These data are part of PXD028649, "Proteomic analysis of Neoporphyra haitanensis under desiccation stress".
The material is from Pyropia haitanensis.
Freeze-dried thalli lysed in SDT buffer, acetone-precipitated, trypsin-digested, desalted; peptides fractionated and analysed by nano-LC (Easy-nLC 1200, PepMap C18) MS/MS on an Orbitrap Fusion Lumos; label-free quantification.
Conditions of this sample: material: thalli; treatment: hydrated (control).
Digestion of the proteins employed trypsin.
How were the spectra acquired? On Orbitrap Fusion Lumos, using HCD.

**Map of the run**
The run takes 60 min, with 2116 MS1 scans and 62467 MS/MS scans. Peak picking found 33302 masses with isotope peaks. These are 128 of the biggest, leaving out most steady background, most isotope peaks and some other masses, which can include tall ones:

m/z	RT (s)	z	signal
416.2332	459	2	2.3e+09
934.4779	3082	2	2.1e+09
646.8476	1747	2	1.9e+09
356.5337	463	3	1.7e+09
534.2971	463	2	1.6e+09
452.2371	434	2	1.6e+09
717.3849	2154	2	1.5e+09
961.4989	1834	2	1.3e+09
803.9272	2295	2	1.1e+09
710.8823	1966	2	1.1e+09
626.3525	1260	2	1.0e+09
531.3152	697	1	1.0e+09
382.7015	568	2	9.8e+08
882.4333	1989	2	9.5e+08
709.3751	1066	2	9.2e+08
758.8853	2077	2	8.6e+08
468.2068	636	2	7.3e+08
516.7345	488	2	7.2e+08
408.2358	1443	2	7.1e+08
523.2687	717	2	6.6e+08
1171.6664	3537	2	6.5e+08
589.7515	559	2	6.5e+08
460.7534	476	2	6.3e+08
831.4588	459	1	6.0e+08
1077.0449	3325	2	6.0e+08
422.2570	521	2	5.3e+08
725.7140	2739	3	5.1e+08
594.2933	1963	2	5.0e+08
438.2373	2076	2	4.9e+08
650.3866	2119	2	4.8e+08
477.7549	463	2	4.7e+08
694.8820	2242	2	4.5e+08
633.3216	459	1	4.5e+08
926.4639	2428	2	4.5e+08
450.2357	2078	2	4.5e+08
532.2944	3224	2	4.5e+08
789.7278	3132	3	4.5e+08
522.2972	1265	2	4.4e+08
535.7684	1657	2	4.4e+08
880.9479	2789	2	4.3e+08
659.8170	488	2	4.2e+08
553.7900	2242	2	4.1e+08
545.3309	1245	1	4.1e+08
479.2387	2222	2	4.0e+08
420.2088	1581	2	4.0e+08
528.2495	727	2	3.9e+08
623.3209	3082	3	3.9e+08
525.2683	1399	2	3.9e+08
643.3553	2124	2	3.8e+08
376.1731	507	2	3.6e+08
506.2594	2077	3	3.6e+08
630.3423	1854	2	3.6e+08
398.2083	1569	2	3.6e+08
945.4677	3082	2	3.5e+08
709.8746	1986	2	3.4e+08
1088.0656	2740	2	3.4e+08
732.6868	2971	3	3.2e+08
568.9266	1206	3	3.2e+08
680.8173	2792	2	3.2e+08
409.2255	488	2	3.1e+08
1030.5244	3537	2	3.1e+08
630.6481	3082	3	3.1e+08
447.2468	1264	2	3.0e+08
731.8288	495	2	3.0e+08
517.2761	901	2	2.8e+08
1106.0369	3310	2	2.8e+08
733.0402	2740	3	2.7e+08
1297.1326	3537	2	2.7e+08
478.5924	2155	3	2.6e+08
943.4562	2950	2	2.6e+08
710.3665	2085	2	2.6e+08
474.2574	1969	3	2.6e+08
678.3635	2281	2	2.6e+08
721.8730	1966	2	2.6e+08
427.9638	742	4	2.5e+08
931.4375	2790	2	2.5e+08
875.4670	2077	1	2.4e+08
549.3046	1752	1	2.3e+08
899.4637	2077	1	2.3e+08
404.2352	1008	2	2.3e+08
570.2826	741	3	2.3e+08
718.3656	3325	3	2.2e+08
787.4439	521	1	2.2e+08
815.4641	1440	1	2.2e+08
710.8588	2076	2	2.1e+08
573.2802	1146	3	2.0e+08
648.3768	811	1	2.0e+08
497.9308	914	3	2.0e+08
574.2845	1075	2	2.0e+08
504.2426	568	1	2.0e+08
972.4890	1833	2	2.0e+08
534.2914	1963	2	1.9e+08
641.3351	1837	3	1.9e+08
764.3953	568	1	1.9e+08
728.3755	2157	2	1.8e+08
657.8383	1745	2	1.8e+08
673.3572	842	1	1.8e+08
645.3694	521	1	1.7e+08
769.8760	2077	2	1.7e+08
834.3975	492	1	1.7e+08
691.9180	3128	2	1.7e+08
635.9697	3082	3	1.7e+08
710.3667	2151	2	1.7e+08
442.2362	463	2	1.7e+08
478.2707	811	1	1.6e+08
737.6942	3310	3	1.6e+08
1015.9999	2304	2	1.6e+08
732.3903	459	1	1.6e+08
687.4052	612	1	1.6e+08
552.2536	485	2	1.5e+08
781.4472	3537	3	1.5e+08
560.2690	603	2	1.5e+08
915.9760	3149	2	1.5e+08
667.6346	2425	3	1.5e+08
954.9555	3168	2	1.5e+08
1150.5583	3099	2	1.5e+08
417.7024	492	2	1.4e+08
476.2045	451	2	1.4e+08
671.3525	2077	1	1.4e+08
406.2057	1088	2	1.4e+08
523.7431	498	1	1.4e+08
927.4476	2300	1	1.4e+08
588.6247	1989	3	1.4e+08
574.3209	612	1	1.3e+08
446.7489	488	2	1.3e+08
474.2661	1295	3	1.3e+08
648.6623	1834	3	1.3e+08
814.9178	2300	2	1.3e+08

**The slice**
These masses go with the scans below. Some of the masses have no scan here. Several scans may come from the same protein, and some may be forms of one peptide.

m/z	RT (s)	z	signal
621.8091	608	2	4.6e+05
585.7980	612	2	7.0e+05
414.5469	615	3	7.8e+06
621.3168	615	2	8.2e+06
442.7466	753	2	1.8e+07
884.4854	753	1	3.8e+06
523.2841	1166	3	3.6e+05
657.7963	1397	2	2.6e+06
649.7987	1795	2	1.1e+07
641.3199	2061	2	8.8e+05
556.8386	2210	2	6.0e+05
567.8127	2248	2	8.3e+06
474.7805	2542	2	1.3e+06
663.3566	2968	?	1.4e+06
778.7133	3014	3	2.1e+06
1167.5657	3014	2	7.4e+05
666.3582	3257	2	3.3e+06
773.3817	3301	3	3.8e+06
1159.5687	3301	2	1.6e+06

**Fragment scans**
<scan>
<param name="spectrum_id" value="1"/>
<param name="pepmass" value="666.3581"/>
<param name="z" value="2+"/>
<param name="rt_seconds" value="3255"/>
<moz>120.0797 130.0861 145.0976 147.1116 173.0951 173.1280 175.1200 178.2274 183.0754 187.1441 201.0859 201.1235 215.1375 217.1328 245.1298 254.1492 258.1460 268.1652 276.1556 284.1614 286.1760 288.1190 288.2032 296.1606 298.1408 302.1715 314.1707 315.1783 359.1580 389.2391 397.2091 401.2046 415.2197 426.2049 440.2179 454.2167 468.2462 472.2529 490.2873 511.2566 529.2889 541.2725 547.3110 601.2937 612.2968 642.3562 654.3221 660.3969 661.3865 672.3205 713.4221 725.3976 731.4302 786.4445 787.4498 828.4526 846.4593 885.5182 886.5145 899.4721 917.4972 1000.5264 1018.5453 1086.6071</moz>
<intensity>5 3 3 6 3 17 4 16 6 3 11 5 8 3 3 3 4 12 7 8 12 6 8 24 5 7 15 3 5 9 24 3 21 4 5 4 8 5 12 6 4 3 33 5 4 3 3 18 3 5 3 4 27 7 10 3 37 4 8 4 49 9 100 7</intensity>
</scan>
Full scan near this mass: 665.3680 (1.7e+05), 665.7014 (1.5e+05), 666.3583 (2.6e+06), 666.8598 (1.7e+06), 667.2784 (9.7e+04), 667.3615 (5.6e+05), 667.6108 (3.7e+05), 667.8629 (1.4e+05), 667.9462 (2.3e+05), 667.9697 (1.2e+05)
Proposed sequence: (ac)-ASITADALGTLEK
How sure: high
Protein: Glycerol-3-phosphate dehydrogenase [NAD(+)] (T1UMM2, Pyropia haitanensis)
Matched peaks:
m/z 130.0861: y1-17
m/z 147.1116: y1
m/z 173.0951: a2
m/z 173.1280: int SI-28
m/z 183.0754: b2-18
m/z 187.1441: int IT-28
m/z 201.0859: b2
m/z 201.1235: int SI
m/z 215.1375: int IT
m/z 258.1460: y2-18
m/z 276.1556: y2
m/z 284.1614: int SIT-18
m/z 286.1760: a3
m/z 288.1190: int TAD
m/z 296.1606: b3-18
m/z 302.1715: int SIT
m/z 314.1707: b3
m/z 359.1580: int TADA
m/z 389.2391: y3
m/z 397.2091: b4-18
m/z 401.2046: int ITAD
m/z 415.2197: b4
m/z 468.2462: b5-18
m/z 490.2873: y4
m/z 547.3110: y5
m/z 660.3969: y6
m/z 672.3205: b7
m/z 713.4221: y7-18
m/z 731.4302: y7
m/z 828.4526: y8-18
m/z 846.4593: y8
m/z 899.4721: y9-18
m/z 917.4972: y9
m/z 1000.5264: y10-18
m/z 1018.5453: y10

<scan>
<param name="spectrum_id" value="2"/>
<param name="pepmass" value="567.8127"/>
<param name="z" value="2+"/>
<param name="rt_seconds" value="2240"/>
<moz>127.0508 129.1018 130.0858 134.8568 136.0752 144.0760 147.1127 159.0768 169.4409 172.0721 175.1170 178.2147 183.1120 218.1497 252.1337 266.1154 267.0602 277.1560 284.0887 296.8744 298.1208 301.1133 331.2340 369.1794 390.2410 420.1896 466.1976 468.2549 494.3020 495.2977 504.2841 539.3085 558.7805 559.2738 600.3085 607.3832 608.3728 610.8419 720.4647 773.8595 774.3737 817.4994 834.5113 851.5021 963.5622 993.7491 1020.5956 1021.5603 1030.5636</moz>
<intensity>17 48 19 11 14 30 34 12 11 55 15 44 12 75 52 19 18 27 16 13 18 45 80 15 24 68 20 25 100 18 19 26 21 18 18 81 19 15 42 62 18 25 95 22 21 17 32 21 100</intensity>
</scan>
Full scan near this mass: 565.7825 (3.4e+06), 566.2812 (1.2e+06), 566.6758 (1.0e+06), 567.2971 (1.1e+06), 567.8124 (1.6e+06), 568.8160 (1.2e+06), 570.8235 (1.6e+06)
Proposed sequence: NGENLLYLAK
How sure: high
Protein: Photosystem I reaction center subunit II (psaD, M9PRS0, Pyropia haitanensis)
Matched peaks:
m/z 129.1018: y1-18
m/z 130.0858: y1-17
m/z 136.0752: immonium Y
m/z 144.0760: a2
m/z 147.1127: y1
m/z 172.0721: b2
m/z 218.1497: y2
m/z 277.1560: int LY
m/z 284.0887: b3-17
m/z 301.1133: b3
m/z 331.2340: y3
m/z 390.2410: int LLY
m/z 494.3020: y4
m/z 504.2841: int NLLY
m/z 607.3832: y5
m/z 720.4647: y6
m/z 834.5113: y7
m/z 963.5622: y8

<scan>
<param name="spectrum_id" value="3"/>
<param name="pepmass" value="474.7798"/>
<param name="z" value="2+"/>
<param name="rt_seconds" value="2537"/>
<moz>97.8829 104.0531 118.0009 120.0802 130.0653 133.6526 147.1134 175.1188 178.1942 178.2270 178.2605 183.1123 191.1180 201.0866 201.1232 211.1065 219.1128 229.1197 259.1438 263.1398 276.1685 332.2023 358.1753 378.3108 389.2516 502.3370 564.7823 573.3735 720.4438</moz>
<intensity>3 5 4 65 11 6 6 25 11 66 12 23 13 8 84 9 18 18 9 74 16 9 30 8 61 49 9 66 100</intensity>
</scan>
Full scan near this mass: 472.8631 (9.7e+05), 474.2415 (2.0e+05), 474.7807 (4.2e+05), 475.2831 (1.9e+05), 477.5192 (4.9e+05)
Proposed sequence: EVFAILTR
How sure: high
Protein: Glycerol-3-phosphate dehydrogenase [NAD(+)] (T1UMM2, Pyropia haitanensis)
Matched peaks:
m/z 120.0802: immonium F
m/z 175.1188: y1
m/z 191.1180: int FA-28
m/z 201.1232: a2
m/z 211.1065: b2-18
m/z 219.1128: int FA
m/z 229.1197: b2
m/z 259.1438: y2-17
m/z 276.1685: y2
m/z 358.1753: b3-18
m/z 389.2516: y3
m/z 502.3370: y4
m/z 573.3735: y5
m/z 720.4438: y6

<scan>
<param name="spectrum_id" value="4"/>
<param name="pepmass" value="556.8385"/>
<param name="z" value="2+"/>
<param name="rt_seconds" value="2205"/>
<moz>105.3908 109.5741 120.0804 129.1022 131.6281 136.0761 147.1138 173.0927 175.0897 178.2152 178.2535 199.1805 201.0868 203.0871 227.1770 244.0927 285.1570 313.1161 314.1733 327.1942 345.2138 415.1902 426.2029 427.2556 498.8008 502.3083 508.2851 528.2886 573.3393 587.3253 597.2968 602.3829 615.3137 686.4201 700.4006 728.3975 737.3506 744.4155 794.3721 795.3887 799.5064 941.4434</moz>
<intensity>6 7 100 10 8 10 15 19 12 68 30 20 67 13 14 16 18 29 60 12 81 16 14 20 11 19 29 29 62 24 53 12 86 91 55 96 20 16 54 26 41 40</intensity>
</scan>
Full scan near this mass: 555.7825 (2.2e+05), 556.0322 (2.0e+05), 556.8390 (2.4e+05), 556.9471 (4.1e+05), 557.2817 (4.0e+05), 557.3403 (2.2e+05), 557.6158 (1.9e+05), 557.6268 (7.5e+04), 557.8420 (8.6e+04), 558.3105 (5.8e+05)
Proposed sequence: AELIIAAAAAAK
How sure: high
Protein: Uncharacterized protein (I4F81_009103, A0ACC3C8T0, Pyropia yezoensis)
Matched peaks:
m/z 129.1022: y1-18
m/z 147.1138: y1
m/z 173.0927: a2
m/z 201.0868: b2
m/z 285.1570: int AAAA
m/z 314.1733: b3
m/z 427.2556: b4
m/z 502.3083: y6
m/z 573.3393: y7
m/z 686.4201: y8
m/z 799.5064: y9

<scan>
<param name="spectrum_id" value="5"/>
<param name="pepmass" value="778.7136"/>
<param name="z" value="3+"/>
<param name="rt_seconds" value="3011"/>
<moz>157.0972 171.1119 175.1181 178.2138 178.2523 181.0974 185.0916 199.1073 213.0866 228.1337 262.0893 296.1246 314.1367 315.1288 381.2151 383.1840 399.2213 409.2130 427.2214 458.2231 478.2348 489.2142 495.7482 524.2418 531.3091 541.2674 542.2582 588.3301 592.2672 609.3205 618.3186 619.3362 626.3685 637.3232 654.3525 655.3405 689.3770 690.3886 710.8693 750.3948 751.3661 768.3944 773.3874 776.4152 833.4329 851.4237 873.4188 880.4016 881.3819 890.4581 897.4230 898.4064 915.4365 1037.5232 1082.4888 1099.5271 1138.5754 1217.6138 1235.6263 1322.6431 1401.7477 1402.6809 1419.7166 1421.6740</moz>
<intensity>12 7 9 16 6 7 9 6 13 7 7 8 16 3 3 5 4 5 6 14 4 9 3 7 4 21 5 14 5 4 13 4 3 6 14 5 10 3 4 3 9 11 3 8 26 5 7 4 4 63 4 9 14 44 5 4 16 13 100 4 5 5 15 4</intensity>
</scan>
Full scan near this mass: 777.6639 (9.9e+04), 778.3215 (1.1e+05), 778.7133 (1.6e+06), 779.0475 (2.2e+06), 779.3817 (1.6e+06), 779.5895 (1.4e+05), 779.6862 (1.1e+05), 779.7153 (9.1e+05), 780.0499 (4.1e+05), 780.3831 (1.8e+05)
Proposed sequence: PDTINLNM(ox)PSPTFGGSTGGWLR
How sure: high
Protein: Photosystem I reaction center subunit II (psaD, M9PRS0, Pyropia haitanensis)
Matched peaks:
m/z 175.1181: y1
m/z 181.0974: int PT-18
m/z 185.0916: a2
m/z 199.1073: int PT
m/z 213.0866: b2
m/z 262.0893: int NM(ox)
m/z 296.1246: b3-18
m/z 314.1367: b3
m/z 409.2130: b4-18
m/z 427.2214: b4
m/z 489.2142: int NLNM(ox)
m/z 524.2418: b5-17
m/z 531.3091: y4
m/z 541.2674: b5
m/z 588.3301: y5
m/z 609.3205: y12-18^2
m/z 618.3186: y12^2
m/z 637.3232: b6-17
m/z 654.3525: b6
m/z 689.3770: y6
m/z 750.3948: b7-18
m/z 751.3661: b7-17
m/z 768.3944: b7
m/z 776.4152: y7
m/z 833.4329: y8
m/z 873.4188: y9-17
m/z 890.4581: y9
m/z 897.4230: b8-18
m/z 898.4064: b8-17
m/z 915.4365: b8
m/z 1037.5232: y10
m/z 1082.4888: b10-17
m/z 1099.5271: b10
m/z 1138.5754: y11
m/z 1217.6138: y12-18
m/z 1235.6263: y12
m/z 1322.6431: y13
m/z 1402.6809: y14-17
m/z 1419.7166: y14

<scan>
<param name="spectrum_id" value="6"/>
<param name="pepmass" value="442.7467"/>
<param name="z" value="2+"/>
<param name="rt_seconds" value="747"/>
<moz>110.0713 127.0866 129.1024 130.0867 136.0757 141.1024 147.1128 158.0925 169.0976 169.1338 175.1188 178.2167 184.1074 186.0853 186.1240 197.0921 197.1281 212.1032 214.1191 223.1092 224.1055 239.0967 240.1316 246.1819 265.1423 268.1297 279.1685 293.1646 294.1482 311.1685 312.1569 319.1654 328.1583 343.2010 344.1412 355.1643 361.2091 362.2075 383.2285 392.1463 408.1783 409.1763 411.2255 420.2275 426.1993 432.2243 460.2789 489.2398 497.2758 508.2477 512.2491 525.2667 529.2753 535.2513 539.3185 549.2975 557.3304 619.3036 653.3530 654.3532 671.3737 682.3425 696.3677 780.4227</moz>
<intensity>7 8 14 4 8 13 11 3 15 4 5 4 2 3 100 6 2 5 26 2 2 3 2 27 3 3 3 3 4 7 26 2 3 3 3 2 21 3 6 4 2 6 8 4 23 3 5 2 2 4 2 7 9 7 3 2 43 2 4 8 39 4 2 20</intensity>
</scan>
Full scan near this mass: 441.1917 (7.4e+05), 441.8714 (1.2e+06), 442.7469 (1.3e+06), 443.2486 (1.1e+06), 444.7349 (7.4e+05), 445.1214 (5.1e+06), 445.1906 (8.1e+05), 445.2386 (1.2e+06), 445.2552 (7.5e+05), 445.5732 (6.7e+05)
Proposed sequence: NVNPVDVK
How sure: high
Protein: Photosystem I reaction center subunit II (psaD, M9PRS0, Pyropia haitanensis)
Matched peaks:
m/z 129.1024: y1-18
m/z 130.0867: y1-17
m/z 147.1128: y1
m/z 169.1338: int PV-28
m/z 184.1074: int NP-28
m/z 186.1240: a2
m/z 197.0921: b2-17
m/z 197.1281: int PV
m/z 212.1032: int NP
m/z 214.1191: b2
m/z 246.1819: y2
m/z 279.1685: y5^2
m/z 312.1569: int PVD
m/z 328.1583: b3
m/z 343.2010: y3-18
m/z 361.2091: y3
m/z 411.2255: int PVDV
m/z 426.1993: int NPVD
m/z 460.2789: y4
m/z 539.3185: y5-18
m/z 557.3304: y5
m/z 654.3532: y6-17
m/z 671.3737: y6

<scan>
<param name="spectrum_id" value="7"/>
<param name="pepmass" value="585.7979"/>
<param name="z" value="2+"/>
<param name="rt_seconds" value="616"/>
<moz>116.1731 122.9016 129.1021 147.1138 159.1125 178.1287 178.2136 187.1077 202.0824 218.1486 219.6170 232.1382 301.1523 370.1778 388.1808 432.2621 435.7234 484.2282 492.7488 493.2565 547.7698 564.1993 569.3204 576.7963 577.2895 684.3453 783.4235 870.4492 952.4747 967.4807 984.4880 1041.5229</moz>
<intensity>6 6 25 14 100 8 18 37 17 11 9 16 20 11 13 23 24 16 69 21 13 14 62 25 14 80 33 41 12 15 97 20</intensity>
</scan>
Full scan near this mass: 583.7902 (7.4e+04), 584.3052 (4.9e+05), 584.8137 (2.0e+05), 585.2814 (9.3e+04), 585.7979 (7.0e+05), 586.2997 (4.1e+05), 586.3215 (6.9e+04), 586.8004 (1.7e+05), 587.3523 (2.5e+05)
Proposed sequence: SVNSVDHSIGR
How sure: high
Protein: Photosystem I reaction center subunit II (psaD, M9PRS0, Pyropia haitanensis)
Matched peaks:
m/z 159.1125: a2
m/z 187.1077: b2
m/z 202.0824: int NS
m/z 232.1382: y2
m/z 301.1523: b3
m/z 370.1778: b7^2
m/z 388.1808: b4
m/z 432.2621: y4
m/z 435.7234: y8^2
m/z 484.2282: y9-17^2
m/z 492.7488: y9^2
m/z 569.3204: y5
m/z 576.7963: precursor-18^2
m/z 577.2895: precursor-17^2
m/z 684.3453: y6
m/z 783.4235: y7
m/z 870.4492: y8
m/z 984.4880: y9

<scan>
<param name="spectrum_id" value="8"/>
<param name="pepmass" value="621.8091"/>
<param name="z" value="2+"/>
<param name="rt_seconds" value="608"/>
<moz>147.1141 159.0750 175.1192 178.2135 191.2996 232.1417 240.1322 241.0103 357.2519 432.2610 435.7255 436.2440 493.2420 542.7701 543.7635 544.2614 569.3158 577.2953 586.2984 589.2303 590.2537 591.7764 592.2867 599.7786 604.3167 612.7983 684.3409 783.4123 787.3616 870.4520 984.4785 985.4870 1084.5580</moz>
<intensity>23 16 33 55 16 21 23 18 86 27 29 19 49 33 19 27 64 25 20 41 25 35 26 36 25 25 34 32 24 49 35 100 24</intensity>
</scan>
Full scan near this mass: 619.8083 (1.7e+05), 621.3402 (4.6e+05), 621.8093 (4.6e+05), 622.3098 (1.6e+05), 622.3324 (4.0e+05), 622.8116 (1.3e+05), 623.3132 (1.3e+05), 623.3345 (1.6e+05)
Against scan 7, the neutral mass is about 72.02 Da heavier. Recurring here: scan 7's y2, y4, y5, y6, y7, y8 and y8^2.
Proposed sequence: ASVN(deam)SVDHSIGR
How sure: high
Protein: Photosystem I reaction center subunit II (psaD, M9PRS0, Pyropia haitanensis)
Matched peaks:
m/z 159.0750: b2
m/z 175.1192: y1
m/z 232.1417: y2
m/z 240.1322: b3-18
m/z 432.2610: y4
m/z 435.7255: y8^2
m/z 493.2420: y9^2
m/z 542.7701: y10^2
m/z 569.3158: y5
m/z 586.2984: y11^2
m/z 612.7983: precursor-18^2
m/z 684.3409: y6
m/z 783.4123: y7
m/z 870.4520: y8
m/z 985.4870: y9
m/z 1084.5580: y10

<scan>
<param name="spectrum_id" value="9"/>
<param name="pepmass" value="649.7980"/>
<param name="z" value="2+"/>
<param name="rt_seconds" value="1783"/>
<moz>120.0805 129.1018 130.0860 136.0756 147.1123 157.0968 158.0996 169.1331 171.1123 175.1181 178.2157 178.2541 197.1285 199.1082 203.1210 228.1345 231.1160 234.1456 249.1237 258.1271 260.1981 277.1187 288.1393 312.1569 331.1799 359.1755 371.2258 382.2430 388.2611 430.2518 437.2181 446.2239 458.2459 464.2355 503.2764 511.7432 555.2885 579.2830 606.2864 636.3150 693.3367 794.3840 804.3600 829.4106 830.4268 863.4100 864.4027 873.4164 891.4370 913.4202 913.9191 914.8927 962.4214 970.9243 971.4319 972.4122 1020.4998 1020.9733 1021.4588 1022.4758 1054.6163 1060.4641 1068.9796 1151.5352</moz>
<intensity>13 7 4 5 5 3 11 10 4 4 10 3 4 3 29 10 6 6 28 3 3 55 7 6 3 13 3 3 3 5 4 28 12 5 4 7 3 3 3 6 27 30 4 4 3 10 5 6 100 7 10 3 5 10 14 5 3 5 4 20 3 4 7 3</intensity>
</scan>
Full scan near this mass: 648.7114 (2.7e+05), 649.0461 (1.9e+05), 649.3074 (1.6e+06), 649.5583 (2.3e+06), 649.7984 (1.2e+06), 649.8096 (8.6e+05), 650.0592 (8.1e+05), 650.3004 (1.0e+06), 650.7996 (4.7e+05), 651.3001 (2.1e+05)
Proposed sequence: FEMPTGGTATMR
How sure: high
Protein: Photosystem I reaction center subunit II (psaD, M9PRS0, Pyropia haitanensis)
Matched peaks:
m/z 120.0805: immonium F
m/z 171.1123: int PT-28
m/z 175.1181: y1
m/z 199.1082: int PT
m/z 249.1237: a2
m/z 277.1187: b2
m/z 437.2181: y9-18^2
m/z 446.2239: y9^2
m/z 511.7432: y10^2
m/z 636.3150: y6
m/z 693.3367: y7
m/z 794.3840: y8
m/z 891.4370: y9
m/z 1022.4758: y10

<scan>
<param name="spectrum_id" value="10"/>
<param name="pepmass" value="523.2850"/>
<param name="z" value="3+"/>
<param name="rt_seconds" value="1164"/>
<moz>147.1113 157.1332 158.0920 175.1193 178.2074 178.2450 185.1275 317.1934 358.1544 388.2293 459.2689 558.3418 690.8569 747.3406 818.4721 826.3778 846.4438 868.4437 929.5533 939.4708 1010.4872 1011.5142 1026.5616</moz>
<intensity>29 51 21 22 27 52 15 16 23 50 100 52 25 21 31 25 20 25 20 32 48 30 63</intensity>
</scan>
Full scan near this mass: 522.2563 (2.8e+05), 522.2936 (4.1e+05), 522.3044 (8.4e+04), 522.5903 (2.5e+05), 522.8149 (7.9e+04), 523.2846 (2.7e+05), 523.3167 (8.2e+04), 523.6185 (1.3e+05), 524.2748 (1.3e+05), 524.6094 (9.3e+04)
Proposed sequence: ALGYHPTQAAVAAAAR
How sure: high
Protein: Uncharacterized protein (I4F81_012137, A0ACC3CIW5, Pyropia yezoensis)
Matched peaks:
m/z 157.1332: a2
m/z 158.0920: y1-17
m/z 175.1193: y1
m/z 185.1275: b2
m/z 317.1934: y3
m/z 358.1544: int GYH
m/z 388.2293: y4
m/z 459.2689: y5
m/z 558.3418: y6
m/z 868.4437: b8
m/z 939.4708: b9
m/z 1010.4872: b10
m/z 1026.5616: y11

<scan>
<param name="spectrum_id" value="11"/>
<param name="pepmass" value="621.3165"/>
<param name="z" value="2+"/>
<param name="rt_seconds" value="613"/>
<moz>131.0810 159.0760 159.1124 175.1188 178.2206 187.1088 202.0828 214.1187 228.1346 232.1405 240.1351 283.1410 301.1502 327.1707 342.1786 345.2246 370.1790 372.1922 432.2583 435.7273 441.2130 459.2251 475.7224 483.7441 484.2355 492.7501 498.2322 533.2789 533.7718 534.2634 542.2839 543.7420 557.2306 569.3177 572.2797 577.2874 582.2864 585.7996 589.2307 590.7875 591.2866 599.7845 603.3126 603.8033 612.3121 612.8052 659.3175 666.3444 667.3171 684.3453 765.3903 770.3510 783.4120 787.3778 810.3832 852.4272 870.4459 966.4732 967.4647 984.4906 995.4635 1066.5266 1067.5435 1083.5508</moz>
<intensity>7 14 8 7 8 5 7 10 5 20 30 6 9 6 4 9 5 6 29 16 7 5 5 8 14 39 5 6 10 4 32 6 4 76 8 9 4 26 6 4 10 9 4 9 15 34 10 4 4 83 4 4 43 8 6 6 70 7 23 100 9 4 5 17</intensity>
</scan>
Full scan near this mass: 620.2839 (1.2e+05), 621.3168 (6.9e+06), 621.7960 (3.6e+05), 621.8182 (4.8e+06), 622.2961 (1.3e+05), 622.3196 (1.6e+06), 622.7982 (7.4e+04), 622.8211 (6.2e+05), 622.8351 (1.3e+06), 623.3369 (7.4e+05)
Against scan 8, this peptide measures about 0.99 Da lighter. Recurring here: scan 8's y1, y2, y4, y5, y6, y7, y8 and y8^2. Moved by the same mass, divided by the ion's charge: that scan's y9 to 984.4906, y9^2 to 492.7501, y10 to 1083.5508, y10^2 to 542.2839, y11^2 to 585.7996.
Proposed sequence: ASVNSVDHSIGR
How sure: high
Protein: Photosystem I reaction center subunit II (psaD, M9PRS0, Pyropia haitanensis)
Matched peaks:
m/z 131.0810: a2
m/z 159.0760: b2
m/z 159.1124: int SV-28
m/z 175.1188: y1
m/z 187.1088: int SV
m/z 202.0828: int NS
m/z 214.1187: int VN
m/z 232.1405: y2
m/z 240.1351: b3-18
m/z 283.1410: int SVN-18
m/z 301.1502: int SVN
m/z 345.2246: y3
m/z 372.1922: b4
m/z 432.2583: y4
m/z 435.7273: y8^2
m/z 441.2130: b5-18
m/z 459.2251: b5
m/z 483.7441: y9-18^2
m/z 484.2355: y9-17^2
m/z 492.7501: y9^2
m/z 533.2789: y10-18^2
m/z 533.7718: y10-17^2
m/z 534.2634: b11^2
m/z 542.2839: y10^2
m/z 569.3177: y5
m/z 577.2874: y11-17^2
m/z 585.7996: y11^2
m/z 612.3121: precursor-18^2
m/z 612.8052: precursor-17^2
m/z 666.3444: y6-18
m/z 667.3171: y6-17
m/z 684.3453: y6
m/z 765.3903: y7-18
m/z 783.4120: y7
m/z 810.3832: b8
m/z 852.4272: y8-18
m/z 870.4459: y8
m/z 966.4732: y9-18
m/z 967.4647: y9-17
m/z 984.4906: y9
m/z 1066.5266: y10-17
m/z 1083.5508: y10

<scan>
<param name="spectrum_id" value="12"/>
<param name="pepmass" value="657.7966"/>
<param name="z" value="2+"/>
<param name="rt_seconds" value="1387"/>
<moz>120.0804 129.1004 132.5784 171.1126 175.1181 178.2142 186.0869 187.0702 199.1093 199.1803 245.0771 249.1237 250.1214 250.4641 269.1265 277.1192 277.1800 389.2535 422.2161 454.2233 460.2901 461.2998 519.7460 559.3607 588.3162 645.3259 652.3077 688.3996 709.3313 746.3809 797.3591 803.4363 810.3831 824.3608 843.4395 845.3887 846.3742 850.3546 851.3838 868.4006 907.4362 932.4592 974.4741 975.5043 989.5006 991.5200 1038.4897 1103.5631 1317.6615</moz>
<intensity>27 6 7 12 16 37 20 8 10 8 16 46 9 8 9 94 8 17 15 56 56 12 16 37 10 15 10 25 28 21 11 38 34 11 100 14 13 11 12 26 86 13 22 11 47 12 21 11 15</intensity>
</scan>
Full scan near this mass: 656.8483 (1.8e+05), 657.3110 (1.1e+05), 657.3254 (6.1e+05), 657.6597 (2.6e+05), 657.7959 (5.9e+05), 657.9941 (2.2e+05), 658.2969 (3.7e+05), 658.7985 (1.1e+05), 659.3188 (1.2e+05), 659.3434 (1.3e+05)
Against scan 9, this peptide measures about 16.00 Da heavier. Shared peaks include that scan's b2 and y1. Moved by the same mass, divided by the ion's charge: that scan's y6 to 652.3077, y7 to 709.3313, y8 to 810.3831, y9 to 907.4362, y9^2 to 454.2233.
Proposed sequence: FEMPTGGTATM(ox)R
How sure: high
Protein: Photosystem I reaction center subunit II (psaD, M9PRS0, Pyropia haitanensis)
Matched peaks:
m/z 120.0804: immonium F
m/z 175.1181: y1
m/z 249.1237: a2
m/z 277.1192: b2
m/z 454.2233: y9^2
m/z 519.7460: y10^2
m/z 588.3162: y6-64
m/z 652.3077: y6
m/z 709.3313: y7
m/z 746.3809: y8-64
m/z 810.3831: y8
m/z 843.4395: y9-64
m/z 907.4362: y9
m/z 974.4741: y10-64
m/z 1038.4897: y10

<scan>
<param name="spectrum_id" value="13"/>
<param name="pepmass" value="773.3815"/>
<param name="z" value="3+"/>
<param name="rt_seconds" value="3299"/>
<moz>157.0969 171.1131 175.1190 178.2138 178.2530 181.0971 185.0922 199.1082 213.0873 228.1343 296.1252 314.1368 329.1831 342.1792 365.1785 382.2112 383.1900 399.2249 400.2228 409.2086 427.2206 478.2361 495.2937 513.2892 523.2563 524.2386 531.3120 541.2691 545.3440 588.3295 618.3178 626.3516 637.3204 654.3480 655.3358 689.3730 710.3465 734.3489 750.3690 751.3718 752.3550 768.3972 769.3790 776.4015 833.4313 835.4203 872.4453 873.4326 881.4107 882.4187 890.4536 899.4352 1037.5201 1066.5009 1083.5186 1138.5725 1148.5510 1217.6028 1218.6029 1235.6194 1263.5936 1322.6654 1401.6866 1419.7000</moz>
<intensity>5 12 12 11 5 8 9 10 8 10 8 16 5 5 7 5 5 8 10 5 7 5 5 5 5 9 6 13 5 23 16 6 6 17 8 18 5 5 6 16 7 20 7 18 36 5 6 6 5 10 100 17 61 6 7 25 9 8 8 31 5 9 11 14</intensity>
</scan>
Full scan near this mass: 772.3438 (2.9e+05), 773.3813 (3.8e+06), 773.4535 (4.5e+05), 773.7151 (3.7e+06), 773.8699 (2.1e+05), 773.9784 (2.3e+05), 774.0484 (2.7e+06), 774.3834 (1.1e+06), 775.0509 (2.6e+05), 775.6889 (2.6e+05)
Against scan 5, the neutral mass is about 16.00 Da lighter. The peaks in common include that scan's y8, y9, y10, y11, y12, y12^2, y13 and y14. Moved by the same mass: that scan's b8 to 899.4352, b10 to 1083.5186.
Proposed sequence: PDTINLNMPSPTFGGSTGGWLR
How sure: high
Protein: Photosystem I reaction center subunit II (psaD, M9PRS0, Pyropia haitanensis)
Matched peaks:
m/z 171.1131: int PT-28
m/z 175.1190: y1
m/z 181.0971: int PT-18
m/z 185.0922: a2
m/z 199.1082: int PT
m/z 213.0873: b2
m/z 228.1343: int IN
m/z 296.1252: b3-18
m/z 314.1368: b3
m/z 329.1831: int TIN
m/z 342.1792: int NLN
m/z 399.2249: a4
m/z 409.2086: b4-18
m/z 427.2206: b4
m/z 523.2563: b5-18
m/z 524.2386: b5-17
m/z 531.3120: y4
m/z 541.2691: b5
m/z 588.3295: y5
m/z 618.3178: y12^2
m/z 626.3516: a6
m/z 637.3204: b6-17
m/z 654.3480: b6
m/z 689.3730: y6
m/z 710.3465: y14^2
m/z 750.3690: b7-18
m/z 751.3718: b7-17
m/z 768.3972: b7
m/z 776.4015: y7
m/z 833.4313: y8
m/z 872.4453: y9-18
m/z 873.4326: y9-17
m/z 881.4107: b8-18
m/z 882.4187: b8-17
m/z 890.4536: y9
m/z 899.4352: b8
m/z 1037.5201: y10
m/z 1066.5009: b10-17
m/z 1083.5186: b10
m/z 1138.5725: y11
m/z 1217.6028: y12-18
m/z 1218.6029: y12-17
m/z 1235.6194: y12
m/z 1263.5936: b12-18
m/z 1322.6654: y13
m/z 1401.6866: y14-18
m/z 1419.7000: y14

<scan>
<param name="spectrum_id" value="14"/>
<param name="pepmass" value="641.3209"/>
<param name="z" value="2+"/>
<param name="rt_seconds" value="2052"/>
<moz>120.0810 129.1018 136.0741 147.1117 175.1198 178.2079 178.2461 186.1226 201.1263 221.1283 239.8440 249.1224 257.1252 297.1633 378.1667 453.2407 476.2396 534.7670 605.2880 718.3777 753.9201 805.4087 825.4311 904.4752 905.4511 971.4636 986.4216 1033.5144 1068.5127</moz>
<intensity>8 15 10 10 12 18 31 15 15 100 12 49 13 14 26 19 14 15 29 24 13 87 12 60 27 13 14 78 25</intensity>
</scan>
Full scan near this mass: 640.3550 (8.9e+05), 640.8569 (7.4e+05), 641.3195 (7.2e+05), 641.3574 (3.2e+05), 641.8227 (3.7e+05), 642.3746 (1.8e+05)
Proposed sequence: TFEVSLETAER
How sure: high
Protein: Uncharacterized protein (I4F81_005938, A0ACC3C0Q2, Pyropia yezoensis)
Matched peaks:
m/z 120.0810: immonium F
m/z 175.1198: y1
m/z 221.1283: a2
m/z 249.1224: b2
m/z 378.1667: b3
m/z 476.2396: y4
m/z 605.2880: y5
m/z 718.3777: y6
m/z 805.4087: y7
m/z 904.4752: y8
m/z 1033.5144: y9

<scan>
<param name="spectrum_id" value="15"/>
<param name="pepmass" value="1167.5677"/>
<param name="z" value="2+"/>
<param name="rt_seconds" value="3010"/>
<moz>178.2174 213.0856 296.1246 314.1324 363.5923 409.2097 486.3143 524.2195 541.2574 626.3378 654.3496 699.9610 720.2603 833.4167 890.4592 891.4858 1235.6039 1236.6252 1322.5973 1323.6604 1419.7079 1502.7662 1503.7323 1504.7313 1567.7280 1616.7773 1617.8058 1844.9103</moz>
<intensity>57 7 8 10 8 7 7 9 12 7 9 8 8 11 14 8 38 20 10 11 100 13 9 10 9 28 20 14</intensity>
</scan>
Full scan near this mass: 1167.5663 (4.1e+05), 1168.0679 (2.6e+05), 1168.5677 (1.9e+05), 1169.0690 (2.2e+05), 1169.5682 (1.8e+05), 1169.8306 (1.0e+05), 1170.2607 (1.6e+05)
Same neutral mass as scan 5, in a different charge state and at about the same time. Shared peaks include scan 5's b2, b3, b5, b6, y8, y9, y12 and y14.
Proposed sequence: PDTINLNM(ox)PSPTFGGSTGGWLR
How sure: fairly high
Protein: Photosystem I reaction center subunit II (psaD, M9PRS0, Pyropia haitanensis)
Matched peaks:
m/z 213.0856: b2
m/z 296.1246: b3-18
m/z 314.1324: b3
m/z 409.2097: b4-18
m/z 541.2574: b5
m/z 654.3496: b6
m/z 833.4167: y8
m/z 890.4592: y9
m/z 1235.6039: y12
m/z 1419.7079: y14
m/z 1616.7773: y16-64

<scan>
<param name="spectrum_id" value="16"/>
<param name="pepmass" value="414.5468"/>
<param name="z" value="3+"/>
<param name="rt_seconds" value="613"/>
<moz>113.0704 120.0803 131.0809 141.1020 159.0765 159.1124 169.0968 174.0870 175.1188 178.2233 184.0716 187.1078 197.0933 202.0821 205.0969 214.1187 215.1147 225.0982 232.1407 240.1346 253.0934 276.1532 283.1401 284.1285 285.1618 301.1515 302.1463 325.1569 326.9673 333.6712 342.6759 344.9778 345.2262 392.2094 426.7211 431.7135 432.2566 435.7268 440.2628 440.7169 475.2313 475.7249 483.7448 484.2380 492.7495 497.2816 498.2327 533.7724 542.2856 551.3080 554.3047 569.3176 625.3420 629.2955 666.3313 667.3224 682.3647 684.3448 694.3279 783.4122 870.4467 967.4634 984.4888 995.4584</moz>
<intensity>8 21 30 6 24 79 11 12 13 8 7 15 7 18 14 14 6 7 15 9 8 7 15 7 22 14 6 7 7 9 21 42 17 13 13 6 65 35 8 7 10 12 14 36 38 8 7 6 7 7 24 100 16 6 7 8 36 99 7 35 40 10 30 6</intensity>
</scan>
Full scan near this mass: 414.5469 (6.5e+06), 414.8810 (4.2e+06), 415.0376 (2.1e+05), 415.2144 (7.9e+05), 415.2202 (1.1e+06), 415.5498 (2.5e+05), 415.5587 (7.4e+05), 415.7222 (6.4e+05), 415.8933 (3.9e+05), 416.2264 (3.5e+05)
The same neutral mass as scan 11, at another charge and at about the same time. Shared peaks include that scan's y5, y6, y7, y8, y8^2, y9, y9^2 and y10^2.
Proposed sequence: ASVNSVDHSIGR
How sure: high
Protein: Photosystem I reaction center subunit II (psaD, M9PRS0, Pyropia haitanensis)
Matched peaks:
m/z 131.0809: a2
m/z 159.0765: b2
m/z 159.1124: int SV-28
m/z 169.0968: int SV-18
m/z 174.0870: int NS-28
m/z 175.1188: y1
m/z 184.0716: int NS-18
m/z 187.1078: int SV
m/z 202.0821: int NS
m/z 214.1187: int VN
m/z 215.1147: y2-17
m/z 225.0982: int HS
m/z 232.1407: y2
m/z 240.1346: b3-18
m/z 253.0934: int DH
m/z 276.1532: y5-18^2
m/z 283.1401: int SVN-18
m/z 285.1618: y5^2
m/z 301.1515: int SVN
m/z 333.6712: y6-18^2
m/z 342.6759: y6^2
m/z 345.2262: y3
m/z 392.2094: y7^2
m/z 426.7211: y8-18^2
m/z 432.2566: y4
m/z 435.7268: y8^2
m/z 483.7448: y9-18^2
m/z 484.2380: y9-17^2
m/z 492.7495: y9^2
m/z 533.7724: y10-17^2
m/z 542.2856: y10^2
m/z 551.3080: y5-18
m/z 569.3176: y5
m/z 666.3313: y6-18
m/z 667.3224: y6-17
m/z 684.3448: y6
m/z 783.4122: y7
m/z 870.4467: y8
m/z 967.4634: y9-17
m/z 984.4888: y9
Likely interfering peptide: FGAGGPAPR, 2+, precursor 415.22. Ions: b2 205.0969, y4 440.2628, y5 497.2816, y6 554.3047, y7 625.3420, y8 682.3647

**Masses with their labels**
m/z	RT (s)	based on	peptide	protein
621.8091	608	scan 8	ASVN(deam)SVDHSIGR	psaD
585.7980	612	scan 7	SVNSVDHSIGR	psaD
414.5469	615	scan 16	ASVNSVDHSIGR	psaD
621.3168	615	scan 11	ASVNSVDHSIGR	psaD
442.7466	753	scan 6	NVNPVDVK	psaD
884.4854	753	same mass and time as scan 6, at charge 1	NVNPVDVK	psaD
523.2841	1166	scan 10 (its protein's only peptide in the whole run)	ALGYHPTQAAVAAAAR	Uncharacterized protein (A0ACC3CIW5) (rests on one peptide)
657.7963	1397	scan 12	FEMPTGGTATM(ox)R	psaD
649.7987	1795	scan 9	FEMPTGGTATMR	psaD
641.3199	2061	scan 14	TFEVSLETAER	Uncharacterized protein (A0ACC3C0Q2)
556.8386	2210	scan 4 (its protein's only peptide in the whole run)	AELIIAAAAAAK	Uncharacterized protein (A0ACC3C8T0) (rests on one peptide)
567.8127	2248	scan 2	NGENLLYLAK	psaD
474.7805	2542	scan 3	EVFAILTR	Glycerol-3-phosphate dehydrogenase [NAD(+)] (T1UMM2)
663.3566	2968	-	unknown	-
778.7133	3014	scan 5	PDTINLNM(ox)PSPTFGGSTGGWLR	psaD
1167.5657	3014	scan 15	PDTINLNM(ox)PSPTFGGSTGGWLR	psaD
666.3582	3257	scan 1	(ac)-ASITADALGTLEK	Glycerol-3-phosphate dehydrogenase [NAD(+)] (T1UMM2)
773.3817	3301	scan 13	PDTINLNMPSPTFGGSTGGWLR	psaD
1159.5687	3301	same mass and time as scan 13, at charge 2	PDTINLNMPSPTFGGSTGGWLR	psaD

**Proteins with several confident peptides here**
- Scans 1 and 3: 2 peptides of Glycerol-3-phosphate dehydrogenase [NAD(+)] (T1UMM2, Pyropia haitanensis). These scans cover residues 2-14 and 330-337 of its 386 residues.
- Scans 2, 5, 6, 7, 8, 9, 11, 12, 13, 15 and 16: 6 peptides of Photosystem I reaction center subunit II (psaD, M9PRS0, Pyropia haitanensis). These scans cover residues 2-23, 43-64 and 114-133 of its 141 residues.